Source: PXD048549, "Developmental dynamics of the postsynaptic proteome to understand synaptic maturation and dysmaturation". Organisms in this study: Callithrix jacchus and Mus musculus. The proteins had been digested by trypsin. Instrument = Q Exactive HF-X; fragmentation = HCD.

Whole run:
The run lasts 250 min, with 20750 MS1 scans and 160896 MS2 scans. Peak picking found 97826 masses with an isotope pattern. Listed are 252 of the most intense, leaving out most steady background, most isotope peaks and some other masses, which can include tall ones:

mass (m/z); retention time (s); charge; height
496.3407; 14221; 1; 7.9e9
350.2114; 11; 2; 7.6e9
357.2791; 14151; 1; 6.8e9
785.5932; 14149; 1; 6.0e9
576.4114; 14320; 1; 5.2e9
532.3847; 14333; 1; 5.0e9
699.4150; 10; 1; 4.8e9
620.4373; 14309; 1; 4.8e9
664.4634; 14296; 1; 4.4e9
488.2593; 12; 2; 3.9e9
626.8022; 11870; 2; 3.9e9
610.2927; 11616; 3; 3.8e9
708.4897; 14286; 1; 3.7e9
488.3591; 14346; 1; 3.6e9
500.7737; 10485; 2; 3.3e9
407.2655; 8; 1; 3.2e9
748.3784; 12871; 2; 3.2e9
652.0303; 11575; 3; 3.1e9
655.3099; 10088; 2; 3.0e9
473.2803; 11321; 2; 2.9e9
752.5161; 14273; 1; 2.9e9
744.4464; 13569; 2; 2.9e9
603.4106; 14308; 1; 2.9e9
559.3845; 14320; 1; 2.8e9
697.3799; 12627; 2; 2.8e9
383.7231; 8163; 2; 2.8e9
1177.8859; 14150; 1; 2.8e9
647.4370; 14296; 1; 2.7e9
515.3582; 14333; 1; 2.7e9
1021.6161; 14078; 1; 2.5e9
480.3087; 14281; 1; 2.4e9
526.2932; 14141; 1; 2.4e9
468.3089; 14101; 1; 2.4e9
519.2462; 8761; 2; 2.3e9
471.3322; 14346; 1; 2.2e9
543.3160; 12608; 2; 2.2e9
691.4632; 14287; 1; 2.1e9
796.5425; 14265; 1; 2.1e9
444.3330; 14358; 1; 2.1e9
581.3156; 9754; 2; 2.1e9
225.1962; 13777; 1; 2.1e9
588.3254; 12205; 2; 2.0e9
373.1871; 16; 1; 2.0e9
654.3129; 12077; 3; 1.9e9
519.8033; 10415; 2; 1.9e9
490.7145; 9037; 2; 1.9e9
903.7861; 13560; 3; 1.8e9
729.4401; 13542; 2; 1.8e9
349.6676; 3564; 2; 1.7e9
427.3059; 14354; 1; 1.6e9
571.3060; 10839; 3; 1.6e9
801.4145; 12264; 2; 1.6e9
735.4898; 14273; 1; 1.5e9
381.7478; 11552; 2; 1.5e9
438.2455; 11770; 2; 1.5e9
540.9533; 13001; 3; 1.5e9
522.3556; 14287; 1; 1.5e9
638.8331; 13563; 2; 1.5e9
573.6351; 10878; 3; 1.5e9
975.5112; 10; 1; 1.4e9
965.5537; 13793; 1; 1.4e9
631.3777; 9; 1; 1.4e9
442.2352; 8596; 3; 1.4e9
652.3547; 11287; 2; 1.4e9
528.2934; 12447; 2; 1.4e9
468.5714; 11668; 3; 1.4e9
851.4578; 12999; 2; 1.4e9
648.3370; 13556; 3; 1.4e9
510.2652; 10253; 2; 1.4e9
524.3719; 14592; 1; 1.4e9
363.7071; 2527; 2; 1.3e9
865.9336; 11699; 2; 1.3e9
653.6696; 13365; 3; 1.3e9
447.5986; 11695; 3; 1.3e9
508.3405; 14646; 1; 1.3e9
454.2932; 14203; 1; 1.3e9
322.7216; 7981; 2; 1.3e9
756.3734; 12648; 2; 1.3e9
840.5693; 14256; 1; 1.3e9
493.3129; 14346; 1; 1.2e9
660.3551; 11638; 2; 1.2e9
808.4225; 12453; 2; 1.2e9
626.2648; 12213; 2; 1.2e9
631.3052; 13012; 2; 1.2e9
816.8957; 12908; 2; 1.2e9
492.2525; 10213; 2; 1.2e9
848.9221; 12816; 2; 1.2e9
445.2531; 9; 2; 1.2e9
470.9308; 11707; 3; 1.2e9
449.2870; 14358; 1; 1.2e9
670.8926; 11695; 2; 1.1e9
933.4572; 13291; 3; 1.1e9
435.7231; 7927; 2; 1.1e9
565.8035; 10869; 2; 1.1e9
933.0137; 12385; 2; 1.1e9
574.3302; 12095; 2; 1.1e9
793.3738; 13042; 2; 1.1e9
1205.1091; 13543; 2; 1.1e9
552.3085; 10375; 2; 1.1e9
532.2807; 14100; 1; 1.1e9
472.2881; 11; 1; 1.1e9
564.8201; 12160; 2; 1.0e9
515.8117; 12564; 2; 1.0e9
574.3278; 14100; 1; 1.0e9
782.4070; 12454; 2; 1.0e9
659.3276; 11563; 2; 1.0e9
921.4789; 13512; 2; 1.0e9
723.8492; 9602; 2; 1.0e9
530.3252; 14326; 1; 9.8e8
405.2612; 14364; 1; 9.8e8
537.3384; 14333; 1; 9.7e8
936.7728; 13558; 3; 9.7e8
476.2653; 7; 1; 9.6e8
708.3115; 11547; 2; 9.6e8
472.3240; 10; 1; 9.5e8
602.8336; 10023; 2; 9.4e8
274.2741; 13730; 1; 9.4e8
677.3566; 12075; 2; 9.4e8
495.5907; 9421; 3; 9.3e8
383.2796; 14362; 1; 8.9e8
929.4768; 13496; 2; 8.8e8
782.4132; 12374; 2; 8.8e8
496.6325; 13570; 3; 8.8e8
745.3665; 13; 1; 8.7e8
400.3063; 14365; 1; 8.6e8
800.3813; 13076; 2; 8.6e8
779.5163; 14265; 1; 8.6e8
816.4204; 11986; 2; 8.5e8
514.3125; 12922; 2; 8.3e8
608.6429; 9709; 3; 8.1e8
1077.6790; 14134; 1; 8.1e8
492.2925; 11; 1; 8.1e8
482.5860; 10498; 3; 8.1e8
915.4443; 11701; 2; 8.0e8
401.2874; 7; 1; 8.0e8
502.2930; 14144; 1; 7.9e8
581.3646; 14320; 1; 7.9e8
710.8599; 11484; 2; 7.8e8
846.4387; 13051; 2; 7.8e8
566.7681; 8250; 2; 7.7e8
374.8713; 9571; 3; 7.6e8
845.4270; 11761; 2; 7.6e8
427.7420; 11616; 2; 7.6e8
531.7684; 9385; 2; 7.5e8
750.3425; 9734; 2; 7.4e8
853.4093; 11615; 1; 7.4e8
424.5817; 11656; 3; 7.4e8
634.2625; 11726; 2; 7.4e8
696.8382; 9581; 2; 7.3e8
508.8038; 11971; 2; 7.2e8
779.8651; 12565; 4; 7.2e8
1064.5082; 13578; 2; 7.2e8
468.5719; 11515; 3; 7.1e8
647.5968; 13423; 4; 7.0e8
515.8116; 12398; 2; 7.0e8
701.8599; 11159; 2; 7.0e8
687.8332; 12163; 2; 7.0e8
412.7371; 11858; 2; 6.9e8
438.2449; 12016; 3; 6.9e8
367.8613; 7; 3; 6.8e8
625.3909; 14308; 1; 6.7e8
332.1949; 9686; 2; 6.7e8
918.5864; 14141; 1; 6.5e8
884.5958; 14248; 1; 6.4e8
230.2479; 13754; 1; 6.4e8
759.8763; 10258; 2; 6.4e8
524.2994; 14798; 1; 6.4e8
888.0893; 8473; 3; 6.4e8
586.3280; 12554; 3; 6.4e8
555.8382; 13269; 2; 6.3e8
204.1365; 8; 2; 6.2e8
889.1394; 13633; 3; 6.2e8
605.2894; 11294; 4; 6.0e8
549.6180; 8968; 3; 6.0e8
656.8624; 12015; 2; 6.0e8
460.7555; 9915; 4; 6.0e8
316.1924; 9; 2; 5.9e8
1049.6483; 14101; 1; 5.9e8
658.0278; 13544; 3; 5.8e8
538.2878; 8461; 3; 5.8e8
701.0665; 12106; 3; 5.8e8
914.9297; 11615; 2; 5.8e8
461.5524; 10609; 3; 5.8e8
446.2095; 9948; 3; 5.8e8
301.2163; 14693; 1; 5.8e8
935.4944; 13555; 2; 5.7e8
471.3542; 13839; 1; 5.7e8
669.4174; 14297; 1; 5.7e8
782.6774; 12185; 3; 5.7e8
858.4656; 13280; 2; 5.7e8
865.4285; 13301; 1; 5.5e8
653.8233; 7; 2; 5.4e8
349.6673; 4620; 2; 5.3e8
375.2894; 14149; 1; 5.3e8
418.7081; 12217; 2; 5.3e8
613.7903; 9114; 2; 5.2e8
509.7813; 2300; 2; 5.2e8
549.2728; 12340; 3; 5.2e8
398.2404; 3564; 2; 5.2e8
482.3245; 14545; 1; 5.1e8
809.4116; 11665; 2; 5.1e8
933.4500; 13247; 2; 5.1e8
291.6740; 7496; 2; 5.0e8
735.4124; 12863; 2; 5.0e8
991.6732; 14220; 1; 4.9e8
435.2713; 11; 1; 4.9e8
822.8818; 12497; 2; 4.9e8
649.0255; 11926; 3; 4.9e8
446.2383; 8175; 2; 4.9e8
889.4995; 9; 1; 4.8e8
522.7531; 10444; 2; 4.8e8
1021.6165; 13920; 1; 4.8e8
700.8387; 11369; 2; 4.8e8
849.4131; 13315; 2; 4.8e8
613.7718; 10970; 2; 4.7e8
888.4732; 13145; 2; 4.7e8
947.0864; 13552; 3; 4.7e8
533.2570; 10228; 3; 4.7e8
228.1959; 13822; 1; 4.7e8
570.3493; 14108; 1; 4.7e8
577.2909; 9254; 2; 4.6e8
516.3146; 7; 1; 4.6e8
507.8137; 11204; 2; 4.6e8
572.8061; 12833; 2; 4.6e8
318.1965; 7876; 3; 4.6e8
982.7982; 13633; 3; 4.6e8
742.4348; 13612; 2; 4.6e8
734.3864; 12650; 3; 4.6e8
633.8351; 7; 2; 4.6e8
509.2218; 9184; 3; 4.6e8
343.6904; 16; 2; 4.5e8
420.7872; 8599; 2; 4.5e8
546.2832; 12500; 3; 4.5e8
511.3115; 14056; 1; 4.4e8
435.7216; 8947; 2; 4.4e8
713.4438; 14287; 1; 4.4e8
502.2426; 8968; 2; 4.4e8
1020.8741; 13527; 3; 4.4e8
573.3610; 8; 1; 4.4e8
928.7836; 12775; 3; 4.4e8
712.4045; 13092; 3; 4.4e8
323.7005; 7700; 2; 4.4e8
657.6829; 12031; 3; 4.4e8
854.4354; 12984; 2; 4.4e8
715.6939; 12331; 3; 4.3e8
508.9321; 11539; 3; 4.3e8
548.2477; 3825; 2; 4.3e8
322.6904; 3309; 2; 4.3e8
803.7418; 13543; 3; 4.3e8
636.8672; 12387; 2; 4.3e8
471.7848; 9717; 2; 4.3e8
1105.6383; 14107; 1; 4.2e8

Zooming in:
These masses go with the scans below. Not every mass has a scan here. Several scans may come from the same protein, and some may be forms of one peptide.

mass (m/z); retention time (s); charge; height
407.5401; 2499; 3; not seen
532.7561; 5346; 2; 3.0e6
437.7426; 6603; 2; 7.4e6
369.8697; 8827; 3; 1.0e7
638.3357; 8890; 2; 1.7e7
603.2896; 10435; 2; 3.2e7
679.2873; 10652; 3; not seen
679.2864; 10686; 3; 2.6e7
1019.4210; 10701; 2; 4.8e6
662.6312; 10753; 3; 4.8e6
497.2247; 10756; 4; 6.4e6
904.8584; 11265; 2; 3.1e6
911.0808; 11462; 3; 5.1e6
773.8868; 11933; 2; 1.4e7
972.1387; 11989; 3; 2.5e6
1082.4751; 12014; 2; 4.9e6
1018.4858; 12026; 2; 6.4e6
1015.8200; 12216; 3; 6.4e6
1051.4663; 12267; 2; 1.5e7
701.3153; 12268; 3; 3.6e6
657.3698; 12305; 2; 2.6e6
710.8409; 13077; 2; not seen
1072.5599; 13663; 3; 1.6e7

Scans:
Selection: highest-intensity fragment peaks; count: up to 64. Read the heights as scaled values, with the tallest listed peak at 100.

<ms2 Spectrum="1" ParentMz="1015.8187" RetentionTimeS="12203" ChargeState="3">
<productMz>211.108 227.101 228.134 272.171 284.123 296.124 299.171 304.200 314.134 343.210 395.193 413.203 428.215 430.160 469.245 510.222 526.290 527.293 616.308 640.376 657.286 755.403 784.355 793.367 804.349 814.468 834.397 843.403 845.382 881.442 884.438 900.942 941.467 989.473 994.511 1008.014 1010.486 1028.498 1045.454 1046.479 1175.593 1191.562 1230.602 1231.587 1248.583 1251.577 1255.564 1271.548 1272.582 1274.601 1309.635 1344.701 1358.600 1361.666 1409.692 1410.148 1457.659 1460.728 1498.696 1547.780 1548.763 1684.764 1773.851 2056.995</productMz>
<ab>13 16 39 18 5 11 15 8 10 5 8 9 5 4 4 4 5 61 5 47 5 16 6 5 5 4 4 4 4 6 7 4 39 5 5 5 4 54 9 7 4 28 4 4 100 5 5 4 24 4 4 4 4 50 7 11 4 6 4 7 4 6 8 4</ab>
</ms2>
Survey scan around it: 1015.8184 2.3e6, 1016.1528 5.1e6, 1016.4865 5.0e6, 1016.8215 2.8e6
Explained peaks:
272.171: y2 +PR
343.210: y3 +A
527.293: y5 +PS
640.376: y6 +L
755.403: y7 +D
884.438: y8 +E
941.467: y9 +G
1028.498: y10 +S
1191.562: y11 +Y
1248.583: y12 +G
1361.666: y13 +I
1460.728: y14 +V
1547.780: y15 +S
1773.851: y17 +PE
2056.995: y20 +GPE
1309.635: y25++
228.134: b2 +VQ
299.171: b3 +A
428.215: b4 +E
657.286: b6 +ND
804.349: b7 +F
989.473: b9 +GK
1046.479: b10 +G
1272.582: b12 +PE
1498.696: b14 +PE
793.367: b15++ +S
1684.764: b16 +V
1010.486: y10-H2O
211.108: b2-NH3
1255.564: b12-NH3
784.355: b15-H2O++
834.397: b16-NH3++
1251.577: b24-NH3++
227.101: int. PE
284.123: int. GPE
296.124: int. PES-H2O
314.134: int. PES
413.203: int. PESV
526.290: int. PESVI
Best hit: VQAENDFGKGPEPESVIGYSGEDLPSAPR
Assignment confidence: very strong, 99%
Not ruled out: nothing close
From: a variant or close relative of Neurofascin (NFASC, F7ICM9)

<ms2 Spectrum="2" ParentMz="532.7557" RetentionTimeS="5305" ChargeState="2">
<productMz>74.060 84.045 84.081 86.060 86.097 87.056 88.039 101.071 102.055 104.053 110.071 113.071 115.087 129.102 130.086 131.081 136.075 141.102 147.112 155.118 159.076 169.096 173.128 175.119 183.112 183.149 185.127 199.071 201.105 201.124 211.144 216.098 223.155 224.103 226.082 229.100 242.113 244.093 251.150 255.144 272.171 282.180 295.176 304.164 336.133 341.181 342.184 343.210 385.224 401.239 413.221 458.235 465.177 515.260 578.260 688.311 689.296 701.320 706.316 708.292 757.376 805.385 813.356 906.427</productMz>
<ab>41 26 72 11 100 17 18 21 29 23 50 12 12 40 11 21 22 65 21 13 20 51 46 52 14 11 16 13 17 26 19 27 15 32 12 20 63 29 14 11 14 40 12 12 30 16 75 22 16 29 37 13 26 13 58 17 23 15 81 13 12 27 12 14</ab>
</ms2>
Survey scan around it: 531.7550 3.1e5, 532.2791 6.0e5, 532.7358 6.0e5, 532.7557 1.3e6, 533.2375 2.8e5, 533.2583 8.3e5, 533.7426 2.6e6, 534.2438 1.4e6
Explained peaks:
175.119: y1 +R
336.133: y2 +C(cm)
465.177: y3 +E
578.260: y4 +L
706.316: y5 +Q
805.385: y6 +V
906.427: y7 +T
159.076: b2 +GT
688.311: y5-H2O
689.296: y5-NH3
242.113: b3-H2O
341.181: b4-H2O
131.081: a2
74.060: immonium T
84.045: immonium E-H2O
86.097: immonium L/I
101.071: immonium Q
102.055: immonium E
Best hit: GTTVQLEC(cm)R
Assignment confidence: very strong, 99%
Not ruled out: nothing close
From: Neurofascin (NFASC, F7ICM9)

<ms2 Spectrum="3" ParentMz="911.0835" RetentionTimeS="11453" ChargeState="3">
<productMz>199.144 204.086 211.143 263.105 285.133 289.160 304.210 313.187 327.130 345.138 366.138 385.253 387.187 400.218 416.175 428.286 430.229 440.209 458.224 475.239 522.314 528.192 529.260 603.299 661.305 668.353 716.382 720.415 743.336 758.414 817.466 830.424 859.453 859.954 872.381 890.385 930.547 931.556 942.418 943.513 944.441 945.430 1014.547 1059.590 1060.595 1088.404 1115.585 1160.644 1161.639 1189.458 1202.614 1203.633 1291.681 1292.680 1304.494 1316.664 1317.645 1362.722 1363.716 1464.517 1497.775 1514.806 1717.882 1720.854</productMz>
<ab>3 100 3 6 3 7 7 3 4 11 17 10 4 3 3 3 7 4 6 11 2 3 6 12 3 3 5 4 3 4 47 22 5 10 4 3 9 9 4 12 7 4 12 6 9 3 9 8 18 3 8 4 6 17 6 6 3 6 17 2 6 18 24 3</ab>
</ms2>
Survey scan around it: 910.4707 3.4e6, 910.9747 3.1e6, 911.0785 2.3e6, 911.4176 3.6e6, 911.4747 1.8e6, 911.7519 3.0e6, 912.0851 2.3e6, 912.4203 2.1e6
Explained peaks:
289.160: y2 +NR
475.239: y3 +W
603.299: y4 +Q
716.382: y5 +L
830.424: y6 +N
943.513: y7 +I
1014.547: y8 +A
1115.585: y9 +T
1202.614: y10 +S
1316.664: y11 +N
199.144: b2 +VV
313.187: b3 +N
400.218: b4 +S
668.353: b7-NH3
204.086: oxonium HexNAc
366.138: oxonium HexHexNAc
528.192: oxonium Hex2HexNAc
859.453: Y1++
1514.806: Y0
1717.882: Y1
Best hit: VVN(HexNAc2Hex5)STAINLQWNR
Assignment confidence: strong, 90%
Not ruled out: nothing close
From: Neurofascin (NFASC, F7ICM9)

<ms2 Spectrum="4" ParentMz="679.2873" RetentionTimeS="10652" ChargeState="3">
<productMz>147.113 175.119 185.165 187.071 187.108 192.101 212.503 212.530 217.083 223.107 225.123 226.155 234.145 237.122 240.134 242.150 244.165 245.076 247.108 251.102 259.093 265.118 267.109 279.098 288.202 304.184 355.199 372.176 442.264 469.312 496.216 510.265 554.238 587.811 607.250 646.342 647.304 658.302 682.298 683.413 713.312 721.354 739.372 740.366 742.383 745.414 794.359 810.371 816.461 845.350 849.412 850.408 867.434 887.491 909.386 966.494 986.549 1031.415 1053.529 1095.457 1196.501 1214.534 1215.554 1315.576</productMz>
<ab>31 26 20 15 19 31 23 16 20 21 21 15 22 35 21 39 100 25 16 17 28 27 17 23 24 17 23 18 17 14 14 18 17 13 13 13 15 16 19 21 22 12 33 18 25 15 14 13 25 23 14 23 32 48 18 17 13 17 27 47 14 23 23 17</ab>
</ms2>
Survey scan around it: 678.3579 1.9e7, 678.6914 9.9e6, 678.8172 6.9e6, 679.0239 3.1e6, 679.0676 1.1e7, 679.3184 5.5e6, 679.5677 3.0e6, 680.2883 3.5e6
Explained peaks:
175.119: y1 +R
554.238: y4 +C(cm)FA
682.298: y5 +Q
845.350: y6 +Y
1031.415: y8 +GE
713.312: b7
909.386: y14-NH3++
Best hit: SGGRPEEYEGEYQC(cm)FAR
Assignment confidence: strong, 90%
Not ruled out: nothing close
From: Neurofascin (NFASC, F7ICM9)

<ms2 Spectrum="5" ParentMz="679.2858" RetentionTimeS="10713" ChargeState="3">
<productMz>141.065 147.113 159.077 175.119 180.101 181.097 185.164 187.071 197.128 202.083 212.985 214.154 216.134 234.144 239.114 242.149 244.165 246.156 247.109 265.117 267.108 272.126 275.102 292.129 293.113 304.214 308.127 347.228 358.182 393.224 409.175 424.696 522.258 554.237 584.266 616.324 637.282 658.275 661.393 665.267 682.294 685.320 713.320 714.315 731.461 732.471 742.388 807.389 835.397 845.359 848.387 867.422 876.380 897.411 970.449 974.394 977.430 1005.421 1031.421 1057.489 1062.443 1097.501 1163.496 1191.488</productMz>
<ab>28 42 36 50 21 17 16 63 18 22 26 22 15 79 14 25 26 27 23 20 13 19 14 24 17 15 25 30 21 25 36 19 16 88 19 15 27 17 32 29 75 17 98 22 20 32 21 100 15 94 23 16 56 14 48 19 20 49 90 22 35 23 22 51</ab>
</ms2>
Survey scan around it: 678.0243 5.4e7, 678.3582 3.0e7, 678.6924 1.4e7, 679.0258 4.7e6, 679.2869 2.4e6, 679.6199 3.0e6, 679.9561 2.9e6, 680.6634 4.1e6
The same precursor as scan 4. Recurring here: scan 4's b7, y1, y4, y5, y6 and y8.
Explained peaks:
175.119: y1 +R
246.156: y2 +A
393.224: y3 +F
554.237: y4 +C(cm)
682.294: y5 +Q
845.359: y6 +Y
974.394: y7 +E
1031.421: y8 +G
202.083: b3 +SGG
358.182: b4 +R
713.320: b7 +PEE
876.380: b8 +Y
1005.421: b9 +E
1062.443: b10 +G
1191.488: b11 +E
665.267: y5-NH3
685.320: a7
848.387: a8
977.430: a9
1163.496: a11
159.077: int. EG-CO
187.071: int. EG
265.117: int. EY-CO
275.102: int. EY-H2O
292.129: int. YQ
293.113: int. EY
Best hit: SGGRPEEYEGEYQC(cm)FAR
Assignment confidence: very strong, 99%
Not ruled out: nothing close
From: Neurofascin (NFASC, F7ICM9)

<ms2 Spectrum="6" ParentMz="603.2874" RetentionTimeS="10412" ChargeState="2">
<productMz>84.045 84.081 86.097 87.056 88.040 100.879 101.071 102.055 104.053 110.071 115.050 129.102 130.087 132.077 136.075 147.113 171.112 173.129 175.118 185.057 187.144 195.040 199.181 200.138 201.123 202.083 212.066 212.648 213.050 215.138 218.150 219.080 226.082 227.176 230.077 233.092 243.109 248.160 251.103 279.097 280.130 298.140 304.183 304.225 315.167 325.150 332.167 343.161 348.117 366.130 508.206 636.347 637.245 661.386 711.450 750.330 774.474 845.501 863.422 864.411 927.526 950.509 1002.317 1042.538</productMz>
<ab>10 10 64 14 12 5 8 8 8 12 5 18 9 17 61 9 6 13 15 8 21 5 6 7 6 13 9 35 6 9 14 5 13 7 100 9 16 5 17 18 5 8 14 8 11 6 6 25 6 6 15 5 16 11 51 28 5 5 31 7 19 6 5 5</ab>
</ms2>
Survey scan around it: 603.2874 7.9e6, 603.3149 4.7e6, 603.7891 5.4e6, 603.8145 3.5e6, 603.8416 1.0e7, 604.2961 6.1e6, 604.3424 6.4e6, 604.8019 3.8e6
Explained peaks:
147.113: y1 +K
218.150: y2 +A
508.206: y4 +C(cm)E
637.245: y5 +E
750.330: y6 +I
863.422: y7 +L
230.077: b2 +DN
343.161: b3 +I
129.102: y1-H2O
130.087: y1-NH3
200.138: y2-H2O
201.123: y2-NH3
212.066: b2-H2O
213.050: b2-NH3
325.150: b3-H2O
88.040: a1
202.083: a2
315.167: a3
84.045: immonium E-H2O
84.081: immonium K-NH3
86.097: immonium L/I
87.056: immonium N
102.055: immonium E
Best hit: DNILIEC(cm)EAK
Assignment confidence: very strong, 99%
Not ruled out: nothing close
From: Neurofascin (NFASC, F7ICM9)

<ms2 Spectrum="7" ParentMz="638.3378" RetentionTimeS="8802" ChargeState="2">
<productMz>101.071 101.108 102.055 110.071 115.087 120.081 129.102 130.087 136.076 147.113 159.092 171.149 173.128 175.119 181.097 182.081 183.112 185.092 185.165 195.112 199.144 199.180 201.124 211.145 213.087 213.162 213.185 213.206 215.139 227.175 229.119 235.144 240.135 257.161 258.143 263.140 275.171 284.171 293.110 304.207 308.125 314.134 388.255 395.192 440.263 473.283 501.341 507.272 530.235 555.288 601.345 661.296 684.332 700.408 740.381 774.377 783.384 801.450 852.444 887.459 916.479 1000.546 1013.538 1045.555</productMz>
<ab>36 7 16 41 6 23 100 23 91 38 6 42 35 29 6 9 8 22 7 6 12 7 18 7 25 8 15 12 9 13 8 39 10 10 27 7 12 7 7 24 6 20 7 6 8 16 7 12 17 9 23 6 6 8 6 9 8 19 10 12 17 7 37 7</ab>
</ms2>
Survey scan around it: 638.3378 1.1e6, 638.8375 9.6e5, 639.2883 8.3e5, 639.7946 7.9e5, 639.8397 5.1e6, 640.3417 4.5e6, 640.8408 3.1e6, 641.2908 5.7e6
Explained peaks:
175.119: y1 +R
473.283: y4 +GQL
601.345: y5 +Q
700.408: y6 +V
801.450: y7 +T
916.479: y8 +D
1013.538: y9 +P
507.272: y9++
263.140: b2 +VY
235.144: a2
314.134: int. PDT
101.071: immonium Q
136.076: immonium Y
Best hit: VYPDTVQGQLR
Assignment confidence: very strong, 99%
Not ruled out: nothing close
From: Neurofascin (NFASC, F7ICM9)

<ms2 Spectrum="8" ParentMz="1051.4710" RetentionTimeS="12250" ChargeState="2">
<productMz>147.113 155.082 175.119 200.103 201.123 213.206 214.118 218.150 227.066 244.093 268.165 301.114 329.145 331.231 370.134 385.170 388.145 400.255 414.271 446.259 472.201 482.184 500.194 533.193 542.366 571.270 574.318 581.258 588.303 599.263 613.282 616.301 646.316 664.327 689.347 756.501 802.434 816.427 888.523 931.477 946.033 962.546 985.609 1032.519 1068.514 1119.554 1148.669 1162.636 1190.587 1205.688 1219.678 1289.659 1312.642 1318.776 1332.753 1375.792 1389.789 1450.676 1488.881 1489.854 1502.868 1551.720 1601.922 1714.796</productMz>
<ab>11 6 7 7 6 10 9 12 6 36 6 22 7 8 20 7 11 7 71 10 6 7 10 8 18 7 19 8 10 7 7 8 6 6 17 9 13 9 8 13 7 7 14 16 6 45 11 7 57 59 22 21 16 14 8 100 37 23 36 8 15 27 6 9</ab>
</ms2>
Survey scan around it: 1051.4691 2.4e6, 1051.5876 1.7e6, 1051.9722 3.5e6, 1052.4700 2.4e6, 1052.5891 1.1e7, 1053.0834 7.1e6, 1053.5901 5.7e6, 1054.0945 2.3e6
Explained peaks:
147.113: y1 +K
218.150: y2 +A
331.231: y3 +L
446.259: y4 +D
574.318: y5 +Q
689.347: y6 +D
802.434: y7 +L
931.477: y8 +E
1032.519: y9 +T
1119.554: y10 +S
1190.587: y11 +A
1289.659: y12 +V
1450.676: y13 +C(cm)
1551.720: y14 +T
1714.796: y15 +Y
244.093: b2 +DQ
301.114: b3 +G
388.145: b4 +S
201.123: y2-NH3
227.066: b2-NH3
370.134: b4-H2O
533.193: b5-H2O
472.201: int. LDQD
Best hit: DQGSYTC(cm)VASTELDQDLAK
Assignment confidence: strong, 90%
Not ruled out: nothing close
From: Neurofascin (NFASC, F7ICM9)

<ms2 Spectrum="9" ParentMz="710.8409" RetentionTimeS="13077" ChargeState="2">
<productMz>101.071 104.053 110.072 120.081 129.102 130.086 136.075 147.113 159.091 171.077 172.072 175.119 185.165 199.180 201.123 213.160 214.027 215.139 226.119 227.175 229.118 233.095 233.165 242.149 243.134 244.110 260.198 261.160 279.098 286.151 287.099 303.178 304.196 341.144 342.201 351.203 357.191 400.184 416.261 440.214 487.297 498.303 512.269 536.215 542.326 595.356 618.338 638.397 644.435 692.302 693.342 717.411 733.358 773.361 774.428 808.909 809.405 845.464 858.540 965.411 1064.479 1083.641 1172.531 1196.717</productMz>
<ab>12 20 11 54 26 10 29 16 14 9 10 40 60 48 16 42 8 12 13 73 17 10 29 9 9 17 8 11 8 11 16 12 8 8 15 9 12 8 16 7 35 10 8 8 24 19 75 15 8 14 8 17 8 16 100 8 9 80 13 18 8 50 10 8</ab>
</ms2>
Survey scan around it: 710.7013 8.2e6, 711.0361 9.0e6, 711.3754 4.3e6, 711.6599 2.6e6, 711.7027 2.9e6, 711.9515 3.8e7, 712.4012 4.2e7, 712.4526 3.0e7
Explained peaks:
175.119: y1 +R
733.358: y7
965.411: y9 +C(cm)A
1064.479: y10 +V
244.110: b2 +WG
357.191: b3 +L
104.053: immonium M
159.091: immonium W
Best hit: WGLVC(cm)AGLADMAR
Assignment confidence: weak, 50%
Not ruled out: nothing close
From: Mitochondrial pyruvate carrier (MPC2, F7ICP2), if the peptide is right

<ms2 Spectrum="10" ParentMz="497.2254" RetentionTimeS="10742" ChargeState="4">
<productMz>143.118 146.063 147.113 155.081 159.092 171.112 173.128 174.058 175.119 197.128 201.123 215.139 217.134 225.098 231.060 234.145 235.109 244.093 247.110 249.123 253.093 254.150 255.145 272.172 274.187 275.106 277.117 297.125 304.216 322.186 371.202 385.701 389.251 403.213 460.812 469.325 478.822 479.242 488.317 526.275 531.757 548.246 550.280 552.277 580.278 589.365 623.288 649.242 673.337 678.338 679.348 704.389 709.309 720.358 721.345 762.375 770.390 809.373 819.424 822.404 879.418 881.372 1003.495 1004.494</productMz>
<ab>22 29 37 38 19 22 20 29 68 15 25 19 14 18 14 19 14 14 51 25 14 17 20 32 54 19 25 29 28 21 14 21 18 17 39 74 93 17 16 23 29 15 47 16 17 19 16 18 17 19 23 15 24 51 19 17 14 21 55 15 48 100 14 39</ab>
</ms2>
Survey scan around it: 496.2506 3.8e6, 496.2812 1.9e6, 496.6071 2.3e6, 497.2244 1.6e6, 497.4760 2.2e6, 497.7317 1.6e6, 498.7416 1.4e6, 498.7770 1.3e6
Explained peaks:
147.113: y1 +K
234.145: y2 +S
371.202: y3 +H
623.288: y5 +HD
809.373: y6 +W
531.757: y9++ +PGV
277.117: b2 +FE
649.242: b5 +EDQ
235.109: y4-NH3++
249.123: a2
159.092: immonium W
Best hit: FEEDQFQPGVWHDHSK
Assignment confidence: strong, 90%
Not ruled out: nothing close
From: Neurofascin (NFASC, F7ICM9)

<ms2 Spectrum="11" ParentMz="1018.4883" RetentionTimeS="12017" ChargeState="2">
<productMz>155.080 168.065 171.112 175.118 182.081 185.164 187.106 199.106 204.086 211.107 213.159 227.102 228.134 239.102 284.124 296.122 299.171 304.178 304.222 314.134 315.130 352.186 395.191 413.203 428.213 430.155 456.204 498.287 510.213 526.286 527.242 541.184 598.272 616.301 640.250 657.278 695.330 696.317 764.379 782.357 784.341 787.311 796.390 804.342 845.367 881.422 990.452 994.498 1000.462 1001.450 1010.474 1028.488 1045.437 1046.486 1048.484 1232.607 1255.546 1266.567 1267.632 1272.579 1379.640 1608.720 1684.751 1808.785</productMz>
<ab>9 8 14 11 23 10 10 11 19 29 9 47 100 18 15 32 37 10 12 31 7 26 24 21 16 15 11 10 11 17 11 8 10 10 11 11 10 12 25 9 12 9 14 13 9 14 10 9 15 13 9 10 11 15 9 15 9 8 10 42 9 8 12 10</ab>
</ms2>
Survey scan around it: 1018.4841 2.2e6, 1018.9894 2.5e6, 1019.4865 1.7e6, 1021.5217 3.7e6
Relative to scan 1, this peptide measures about 1009.47 Da lighter. The peaks in common include scan 1's b2, b3, b4, b6, b7, b10 and b12. Shifted by that mass: scan 1's y13 to 352.186 (y3 here), y17 to 764.379 (y7 here).
Explained peaks:
182.081: y1 +Y
239.102: y2 +G
352.186: y3 +I
764.379: y7
1232.607: y12
228.134: b2 +VQ
299.171: b3 +A
428.213: b4 +E
657.278: b6 +ND
804.342: b7 +F
1046.486: b10 +GKG
1272.579: b12 +PE
211.107: b2-NH3
640.250: b6-NH3
1028.488: b10-H2O
1255.546: b12-NH3
155.080: int. GP
171.112: int. IG
185.164: int. VI-CO
187.106: int. SV
199.106: int. PE-CO
213.159: int. VI
227.102: int. PE
284.124: int. GPE
296.122: int. PES-H2O
314.134: int. PES
315.130: int. AEN
413.203: int. PESV
430.155: int. AEND
526.286: int. PESVI
Best hit: VQAENDFGKGPEPESVIGY
Assignment confidence: very strong, 99%
Not ruled out: nothing close
From: Neurofascin (NFASC, F7ICM9)

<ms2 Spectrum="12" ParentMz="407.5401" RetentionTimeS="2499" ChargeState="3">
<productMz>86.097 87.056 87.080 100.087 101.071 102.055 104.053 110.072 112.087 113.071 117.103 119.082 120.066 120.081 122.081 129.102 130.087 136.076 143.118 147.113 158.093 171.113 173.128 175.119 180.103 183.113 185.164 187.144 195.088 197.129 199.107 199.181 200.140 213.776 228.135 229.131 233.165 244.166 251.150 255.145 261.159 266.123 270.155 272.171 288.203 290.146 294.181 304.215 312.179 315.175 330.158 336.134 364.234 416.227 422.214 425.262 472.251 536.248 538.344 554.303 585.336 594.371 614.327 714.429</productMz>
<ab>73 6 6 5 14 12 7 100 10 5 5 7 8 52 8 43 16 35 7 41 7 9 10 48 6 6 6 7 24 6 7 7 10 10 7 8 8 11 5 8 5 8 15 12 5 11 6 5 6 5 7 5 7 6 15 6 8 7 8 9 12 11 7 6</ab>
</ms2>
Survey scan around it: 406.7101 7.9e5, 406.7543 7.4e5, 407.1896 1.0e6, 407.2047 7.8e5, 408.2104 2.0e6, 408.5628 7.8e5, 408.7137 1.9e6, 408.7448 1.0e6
Relative to scan 2, the neutral mass is about 156.10 Da heavier. Recurring here: scan 2's y1 and y2. Moved by the same mass: that scan's b2 to 315.175 (b3 here).
Explained peaks:
175.119: y1 +R
336.134: y2 +C(cm)
315.175: b3 +RGT
158.093: b3++
416.227: b4 +T
86.097: immonium L/I
101.071: immonium Q
102.055: immonium E
112.087: immonium R-NH3
Best hit: RGTTVQLEC(cm)R
Assignment confidence: strong, 90%
Not ruled out: nothing close
From: Neurofascin (NFASC, F7ICM9)

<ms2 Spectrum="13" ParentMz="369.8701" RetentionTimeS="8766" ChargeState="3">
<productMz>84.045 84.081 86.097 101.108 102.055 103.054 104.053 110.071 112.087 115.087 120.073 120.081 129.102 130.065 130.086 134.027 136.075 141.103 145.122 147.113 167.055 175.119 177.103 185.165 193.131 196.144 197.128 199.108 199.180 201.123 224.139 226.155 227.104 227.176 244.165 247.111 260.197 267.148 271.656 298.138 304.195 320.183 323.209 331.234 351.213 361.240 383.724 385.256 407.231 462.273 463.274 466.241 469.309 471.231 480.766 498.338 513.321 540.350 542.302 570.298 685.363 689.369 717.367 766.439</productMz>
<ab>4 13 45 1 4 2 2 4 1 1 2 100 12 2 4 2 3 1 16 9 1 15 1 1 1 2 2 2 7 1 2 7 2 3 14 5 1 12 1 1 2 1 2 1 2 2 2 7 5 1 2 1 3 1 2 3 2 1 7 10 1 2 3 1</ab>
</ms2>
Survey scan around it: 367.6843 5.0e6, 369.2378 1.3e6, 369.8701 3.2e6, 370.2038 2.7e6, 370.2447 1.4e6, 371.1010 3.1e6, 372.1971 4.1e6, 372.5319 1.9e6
Explained peaks:
175.119: y1 +R
407.231: y7++
480.766: y8++ +F
267.148: a2
84.081: immonium K-NH3
86.097: immonium L/I
101.108: immonium K
112.087: immonium R-NH3
120.081: immonium F
Best hit: FFNIAKDPR
Assignment confidence: weak, 40%
Not ruled out: nothing close
From: Neurofascin (NFASC, F7ICM9), if the peptide is right

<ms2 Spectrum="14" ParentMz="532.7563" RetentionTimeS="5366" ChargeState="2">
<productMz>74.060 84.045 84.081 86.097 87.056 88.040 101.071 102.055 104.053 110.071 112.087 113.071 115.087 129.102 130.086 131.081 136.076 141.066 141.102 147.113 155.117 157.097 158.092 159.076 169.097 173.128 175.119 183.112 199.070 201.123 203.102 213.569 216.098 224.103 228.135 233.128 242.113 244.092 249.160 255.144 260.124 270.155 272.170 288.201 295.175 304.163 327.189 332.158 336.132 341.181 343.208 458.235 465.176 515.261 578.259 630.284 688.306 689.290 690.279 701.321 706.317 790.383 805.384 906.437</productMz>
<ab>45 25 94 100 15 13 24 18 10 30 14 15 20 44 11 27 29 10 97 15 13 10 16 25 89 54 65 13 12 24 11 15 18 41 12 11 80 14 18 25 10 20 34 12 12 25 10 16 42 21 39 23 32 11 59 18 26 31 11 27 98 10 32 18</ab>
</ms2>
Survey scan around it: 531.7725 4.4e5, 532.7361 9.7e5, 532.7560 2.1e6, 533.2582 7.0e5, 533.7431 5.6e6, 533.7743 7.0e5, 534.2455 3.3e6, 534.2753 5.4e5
The same precursor as scan 2. The peaks in common include that scan's b2, y1, y2, y3, y4, y5, y6 and y7.
Explained peaks:
175.119: y1 +R
336.132: y2 +C(cm)
465.176: y3 +E
578.259: y4 +L
706.317: y5 +Q
805.384: y6 +V
906.437: y7 +T
159.076: b2 +GT
260.124: b3 +T
158.092: y1-NH3
688.306: y5-H2O
689.290: y5-NH3
141.066: b2-H2O
242.113: b3-H2O
341.181: b4-H2O
131.081: a2
74.060: immonium T
84.045: immonium E-H2O
86.097: immonium L/I
101.071: immonium Q
102.055: immonium E
112.087: immonium R-NH3
Best hit: GTTVQLEC(cm)R
Assignment confidence: very strong, 99%
Not ruled out: nothing close
From: Neurofascin (NFASC, F7ICM9)

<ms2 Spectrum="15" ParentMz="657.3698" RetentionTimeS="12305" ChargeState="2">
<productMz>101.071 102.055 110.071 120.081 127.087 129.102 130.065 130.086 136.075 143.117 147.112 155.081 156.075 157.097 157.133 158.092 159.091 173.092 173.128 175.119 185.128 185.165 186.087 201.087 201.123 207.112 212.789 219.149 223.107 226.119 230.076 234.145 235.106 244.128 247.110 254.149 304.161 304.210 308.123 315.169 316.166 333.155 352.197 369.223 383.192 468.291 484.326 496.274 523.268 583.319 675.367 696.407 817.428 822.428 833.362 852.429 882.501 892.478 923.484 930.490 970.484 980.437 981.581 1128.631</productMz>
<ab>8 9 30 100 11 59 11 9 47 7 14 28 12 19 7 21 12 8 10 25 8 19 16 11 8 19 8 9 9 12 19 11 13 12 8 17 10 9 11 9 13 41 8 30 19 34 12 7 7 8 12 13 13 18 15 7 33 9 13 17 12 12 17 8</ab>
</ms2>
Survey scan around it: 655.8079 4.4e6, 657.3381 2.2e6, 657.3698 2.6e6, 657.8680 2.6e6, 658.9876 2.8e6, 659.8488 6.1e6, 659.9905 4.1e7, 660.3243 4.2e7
Explained peaks:
175.119: y1 +R
369.223: y3 +PP
468.291: y4 +V
583.319: y5 +D
696.407: y6 +L
882.501: y8 +SV
1128.631: y10 +FV
186.087: b2 +NA
333.155: b3 +F
352.197: y3-NH3
158.092: a2
120.081: immonium F
Best hit: NAFVSVLDVPPR
Assignment confidence: strong, 90%
Not ruled out: nothing close
From: Neurofascin (NFASC, F7ICM9)

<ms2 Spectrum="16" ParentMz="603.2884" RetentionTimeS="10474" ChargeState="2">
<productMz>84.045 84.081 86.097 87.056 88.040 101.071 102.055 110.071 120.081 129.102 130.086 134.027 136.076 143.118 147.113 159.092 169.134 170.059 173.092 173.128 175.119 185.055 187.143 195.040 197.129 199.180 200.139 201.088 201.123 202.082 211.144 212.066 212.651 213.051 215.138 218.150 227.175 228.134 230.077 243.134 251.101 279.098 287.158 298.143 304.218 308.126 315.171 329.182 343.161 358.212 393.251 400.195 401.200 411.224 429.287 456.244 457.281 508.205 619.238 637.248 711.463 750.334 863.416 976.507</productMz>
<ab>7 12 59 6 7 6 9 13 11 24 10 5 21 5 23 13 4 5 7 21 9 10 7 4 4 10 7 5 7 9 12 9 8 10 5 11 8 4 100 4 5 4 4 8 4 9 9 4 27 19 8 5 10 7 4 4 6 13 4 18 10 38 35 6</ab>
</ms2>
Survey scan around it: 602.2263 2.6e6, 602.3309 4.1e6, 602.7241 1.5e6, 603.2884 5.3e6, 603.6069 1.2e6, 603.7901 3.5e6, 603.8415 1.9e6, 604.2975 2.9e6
The same precursor as scan 6. Shared peaks include that scan's b2, b3, y1, y2, y4, y5, y6 and y7.
Explained peaks:
147.113: y1 +K
218.150: y2 +A
508.205: y4 +C(cm)E
637.248: y5 +E
750.334: y6 +I
863.416: y7 +L
976.507: y8 +I
230.077: b2 +DN
343.161: b3 +I
456.244: b4 +L
129.102: y1-H2O
130.086: y1-NH3
200.139: y2-H2O
201.123: y2-NH3
329.182: y3-H2O
619.238: y5-H2O
212.066: b2-H2O
213.051: b2-NH3
88.040: a1
202.082: a2
173.092: int. EA-CO
199.180: int. IL-CO
201.088: int. EA
215.138: int. IE-CO
227.175: int. IL
228.134: int. NI
243.134: int. IE
84.045: immonium E-H2O
84.081: immonium K-NH3
86.097: immonium L/I
87.056: immonium N
102.055: immonium E
Best hit: DNILIEC(cm)EAK
Assignment confidence: very strong, 99%
Not ruled out: nothing close
From: Neurofascin (NFASC, F7ICM9)

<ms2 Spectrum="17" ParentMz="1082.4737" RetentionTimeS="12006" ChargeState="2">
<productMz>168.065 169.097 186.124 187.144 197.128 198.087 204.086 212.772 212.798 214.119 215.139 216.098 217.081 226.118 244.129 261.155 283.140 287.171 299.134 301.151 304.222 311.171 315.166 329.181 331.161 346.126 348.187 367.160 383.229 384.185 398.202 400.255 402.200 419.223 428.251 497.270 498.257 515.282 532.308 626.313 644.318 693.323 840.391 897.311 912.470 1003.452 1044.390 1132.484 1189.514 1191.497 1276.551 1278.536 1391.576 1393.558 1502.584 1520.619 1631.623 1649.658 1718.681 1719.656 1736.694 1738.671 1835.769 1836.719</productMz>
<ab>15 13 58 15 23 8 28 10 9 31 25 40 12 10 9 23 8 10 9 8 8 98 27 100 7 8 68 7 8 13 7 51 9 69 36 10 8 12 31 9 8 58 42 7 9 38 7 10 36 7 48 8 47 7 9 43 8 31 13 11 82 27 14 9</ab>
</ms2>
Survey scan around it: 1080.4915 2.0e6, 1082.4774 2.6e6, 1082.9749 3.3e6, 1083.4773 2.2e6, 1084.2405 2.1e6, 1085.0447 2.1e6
Explained peaks:
261.155: y2 +NK
348.187: y3 +S
419.223: y4 +A
532.308: y5 +L
693.323: y6 +C(cm)
840.391: y7 +F
1003.452: y8 +Y
1189.514: y10 +GE
1276.551: y11 +S
1391.576: y12 +D
1520.619: y13 +E
1649.658: y14 +E
1736.694: y15 +S
1835.769: y16 +V
215.139: b2 +IT
329.181: b3 +N
428.251: b4 +V
515.282: b5 +S
644.318: b6 +E
244.129: y2-NH3
331.161: y3-NH3
402.200: y4-NH3
1718.681: y15-H2O
1719.656: y15-NH3
197.128: b2-H2O
311.171: b3-H2O
497.270: b5-H2O
498.257: b5-NH3
626.313: b6-H2O
187.144: a2
400.255: a4
186.124: int. NV-CO
198.087: int. TN-H2O
214.119: int. NV
216.098: int. TN
217.081: int. SE
283.140: int. NVS-H2O
301.151: int. NVS
315.166: int. TNV
346.126: int. SEE
Best hit: ITNVSEEDSGEYFC(cm)LASNK
Assignment confidence: very strong, 99%
Not ruled out: nothing close
From: Neurofascin (NFASC, F7ICM9)

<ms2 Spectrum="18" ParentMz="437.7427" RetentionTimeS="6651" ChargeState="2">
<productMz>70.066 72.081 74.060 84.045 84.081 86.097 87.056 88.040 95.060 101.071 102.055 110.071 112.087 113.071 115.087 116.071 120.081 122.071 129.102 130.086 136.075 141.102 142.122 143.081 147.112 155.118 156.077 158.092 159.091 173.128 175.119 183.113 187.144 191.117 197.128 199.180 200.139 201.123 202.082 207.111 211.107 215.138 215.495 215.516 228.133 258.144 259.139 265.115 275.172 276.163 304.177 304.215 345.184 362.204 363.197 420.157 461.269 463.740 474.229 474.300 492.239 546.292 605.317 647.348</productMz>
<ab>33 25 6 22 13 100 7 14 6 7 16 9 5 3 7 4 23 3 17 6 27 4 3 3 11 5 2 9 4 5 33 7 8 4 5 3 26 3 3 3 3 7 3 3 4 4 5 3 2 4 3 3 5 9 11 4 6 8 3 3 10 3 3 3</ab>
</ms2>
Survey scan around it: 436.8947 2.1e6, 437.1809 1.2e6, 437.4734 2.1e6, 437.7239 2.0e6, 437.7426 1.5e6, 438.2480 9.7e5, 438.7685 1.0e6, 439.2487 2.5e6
Explained peaks:
147.112: y1 +K
275.172: y2 +Q
362.204: y3 +S
461.269: y4 +V
647.348: y5 +W
228.133: b2 +NL
129.102: y1-H2O
130.086: y1-NH3
258.144: y2-NH3
211.107: b2-NH3
87.056: a1
200.139: a2
72.081: immonium V
84.045: immonium Q-NH3
84.081: immonium K-NH3
86.097: immonium L/I
101.071: immonium Q
159.091: immonium W
Best hit: NLWVSQK
Assignment confidence: very strong, 98%
Not ruled out: nothing close
From: Neurofascin (NFASC, F7ICM9)

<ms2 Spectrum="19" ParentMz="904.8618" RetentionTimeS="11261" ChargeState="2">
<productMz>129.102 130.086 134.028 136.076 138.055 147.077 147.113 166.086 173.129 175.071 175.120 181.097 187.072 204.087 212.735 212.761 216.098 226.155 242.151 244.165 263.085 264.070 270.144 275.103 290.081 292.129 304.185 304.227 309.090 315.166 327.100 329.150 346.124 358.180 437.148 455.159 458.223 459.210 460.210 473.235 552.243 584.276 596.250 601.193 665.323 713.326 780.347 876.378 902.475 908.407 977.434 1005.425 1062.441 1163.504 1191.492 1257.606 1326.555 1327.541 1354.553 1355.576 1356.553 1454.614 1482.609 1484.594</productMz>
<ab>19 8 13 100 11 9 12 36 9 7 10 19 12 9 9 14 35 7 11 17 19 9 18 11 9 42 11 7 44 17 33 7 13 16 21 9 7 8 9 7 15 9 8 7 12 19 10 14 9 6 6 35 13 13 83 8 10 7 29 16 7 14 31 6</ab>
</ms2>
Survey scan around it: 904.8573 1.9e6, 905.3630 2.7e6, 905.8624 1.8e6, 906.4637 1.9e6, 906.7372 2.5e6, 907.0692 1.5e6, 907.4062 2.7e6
Relative to scan 5, the neutral mass is about 227.13 Da lighter. The peaks in common include that scan's b4, b7, b8, b9, b10 and b11. Shifted by that mass: that scan's y5 to 455.159 (y3 here).
Explained peaks:
166.086: y1 +F
327.100: y2 +C(cm)
455.159: y3 +Q
358.180: b4
584.276: b6 +PE
713.326: b7 +E
876.378: b8 +Y
1005.425: b9 +E
1062.441: b10 +G
1191.492: b11 +E
596.250: b11++
1354.553: b12 +Y
1482.609: b13 +Q
309.090: y2-H2O
437.148: y3-H2O
601.193: y4-NH3
977.434: a9
1326.555: a12
1454.614: a13
187.072: int. EG
290.081: int. QC(cm)
292.129: int. YQ
136.076: immonium Y
Best hit: SGGRPEEYEGEYQC(cm)F
Assignment confidence: very strong, 99%
Not ruled out: nothing close
From: Neurofascin (NFASC, F7ICM9)

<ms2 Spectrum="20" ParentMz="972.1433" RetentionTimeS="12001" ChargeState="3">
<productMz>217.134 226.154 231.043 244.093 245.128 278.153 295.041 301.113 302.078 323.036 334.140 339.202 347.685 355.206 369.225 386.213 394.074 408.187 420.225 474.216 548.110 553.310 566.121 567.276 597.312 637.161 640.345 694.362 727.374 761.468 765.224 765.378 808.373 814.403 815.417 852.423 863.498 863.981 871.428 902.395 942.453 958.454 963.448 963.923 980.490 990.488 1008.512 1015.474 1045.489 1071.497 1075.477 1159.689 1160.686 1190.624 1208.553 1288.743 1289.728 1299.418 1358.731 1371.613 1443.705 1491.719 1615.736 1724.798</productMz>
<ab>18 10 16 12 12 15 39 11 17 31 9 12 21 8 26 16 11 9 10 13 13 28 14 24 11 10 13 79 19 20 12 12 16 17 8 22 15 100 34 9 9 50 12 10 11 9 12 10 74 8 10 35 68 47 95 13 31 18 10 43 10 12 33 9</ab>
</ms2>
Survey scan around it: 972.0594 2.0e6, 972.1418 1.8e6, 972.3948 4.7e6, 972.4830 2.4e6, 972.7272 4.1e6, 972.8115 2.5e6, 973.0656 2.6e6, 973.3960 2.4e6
Explained peaks:
386.213: y3 +PNR
597.312: y5 +PN
694.362: y6 +P
347.685: y6++
852.423: y8 +SA
980.490: y9 +Q
1190.624: y11 +PL
244.093: b3 +AN(deam)G
1008.512: b10
1724.798: b16
990.488: b10-H2O
Best hit: AN(deam)GNPKPTVQWMVNGEPLQSAPPNPNR
Assignment confidence: strong, 85%
Not ruled out: nothing close
From: Neurofascin (NFASC, F7ICM9)

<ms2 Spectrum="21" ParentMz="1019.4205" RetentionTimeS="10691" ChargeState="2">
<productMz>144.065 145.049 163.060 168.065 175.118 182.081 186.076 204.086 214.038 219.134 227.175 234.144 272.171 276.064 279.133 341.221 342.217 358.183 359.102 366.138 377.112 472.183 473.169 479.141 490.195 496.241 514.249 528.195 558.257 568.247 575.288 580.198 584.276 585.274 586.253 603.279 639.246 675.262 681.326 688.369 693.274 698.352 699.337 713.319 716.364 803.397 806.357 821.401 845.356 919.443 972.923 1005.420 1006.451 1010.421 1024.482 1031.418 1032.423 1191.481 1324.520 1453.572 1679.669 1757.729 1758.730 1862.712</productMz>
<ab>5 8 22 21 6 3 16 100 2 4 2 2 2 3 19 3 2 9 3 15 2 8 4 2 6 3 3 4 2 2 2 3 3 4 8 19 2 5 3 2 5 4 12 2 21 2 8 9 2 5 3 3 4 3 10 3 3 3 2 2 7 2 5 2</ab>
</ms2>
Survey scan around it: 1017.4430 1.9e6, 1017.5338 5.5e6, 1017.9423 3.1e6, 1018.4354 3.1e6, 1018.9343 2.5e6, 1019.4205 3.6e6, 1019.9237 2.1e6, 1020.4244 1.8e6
Explained peaks:
175.118: y1 +R
1032.423: y8
1324.520: y10 +YE
1453.572: y11 +E
1679.669: y13 +PE
358.183: b4
584.276: b6 +PE
713.319: b7 +E
1005.420: b9 +YE
1191.481: b11 +GE
1862.712: b16
1010.421: prec-NH3++
585.274: b6 13C
Best hit: SGGRPEEYEGEYQ(deam)C(cm)FAR at M+1
Assignment confidence: moderate, 75%
Not ruled out: nothing close
From: Neurofascin (NFASC, F7ICM9), if the peptide is right

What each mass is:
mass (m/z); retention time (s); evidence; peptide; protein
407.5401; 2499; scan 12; RGTTVQLEC(cm)R; NFASC
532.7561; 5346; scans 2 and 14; GTTVQLEC(cm)R; NFASC
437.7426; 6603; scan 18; NLWVSQK; NFASC
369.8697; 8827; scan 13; FFNIAKDPR (only a guess); NFASC, if the peptide is right
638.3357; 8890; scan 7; VYPDTVQGQLR; NFASC
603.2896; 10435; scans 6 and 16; DNILIEC(cm)EAK; NFASC
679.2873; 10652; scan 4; SGGRPEEYEGEYQC(cm)FAR; NFASC
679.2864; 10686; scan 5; SGGRPEEYEGEYQC(cm)FAR; NFASC
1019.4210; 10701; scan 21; SGGRPEEYEGEYQ(deam)C(cm)FAR at M+1 (uncertain); NFASC, if the peptide is right
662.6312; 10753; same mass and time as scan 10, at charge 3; FEEDQFQPGVWHDHSK; NFASC
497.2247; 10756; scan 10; FEEDQFQPGVWHDHSK; NFASC
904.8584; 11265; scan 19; SGGRPEEYEGEYQC(cm)F; NFASC
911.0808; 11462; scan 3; VVN(HexNAc2Hex5)STAINLQWNR; NFASC
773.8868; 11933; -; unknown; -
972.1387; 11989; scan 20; AN(deam)GNPKPTVQWMVNGEPLQSAPPNPNR; NFASC
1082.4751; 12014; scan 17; ITNVSEEDSGEYFC(cm)LASNK; NFASC
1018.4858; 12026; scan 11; VQAENDFGKGPEPESVIGY; NFASC
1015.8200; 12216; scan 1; VQAENDFGKGPEPESVIGYSGEDLPSAPR; a variant or close relative of NFASC
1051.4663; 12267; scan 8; DQGSYTC(cm)VASTELDQDLAK; NFASC
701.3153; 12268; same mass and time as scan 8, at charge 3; DQGSYTC(cm)VASTELDQDLAK; NFASC
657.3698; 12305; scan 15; NAFVSVLDVPPR; NFASC
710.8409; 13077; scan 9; WGLVC(cm)AGLADMAR (uncertain); MPC2, if the peptide is right
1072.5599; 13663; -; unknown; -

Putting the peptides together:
- Scans 1, 2, 3, 4, 5, 6, 7, 8, 10, 11, 12, 14, 15, 16, 17, 18, 19 and 20: 15 peptides of Neurofascin (NFASC, F7ICM9) or of its close relatives. Scans 13 and 21 may belong here too.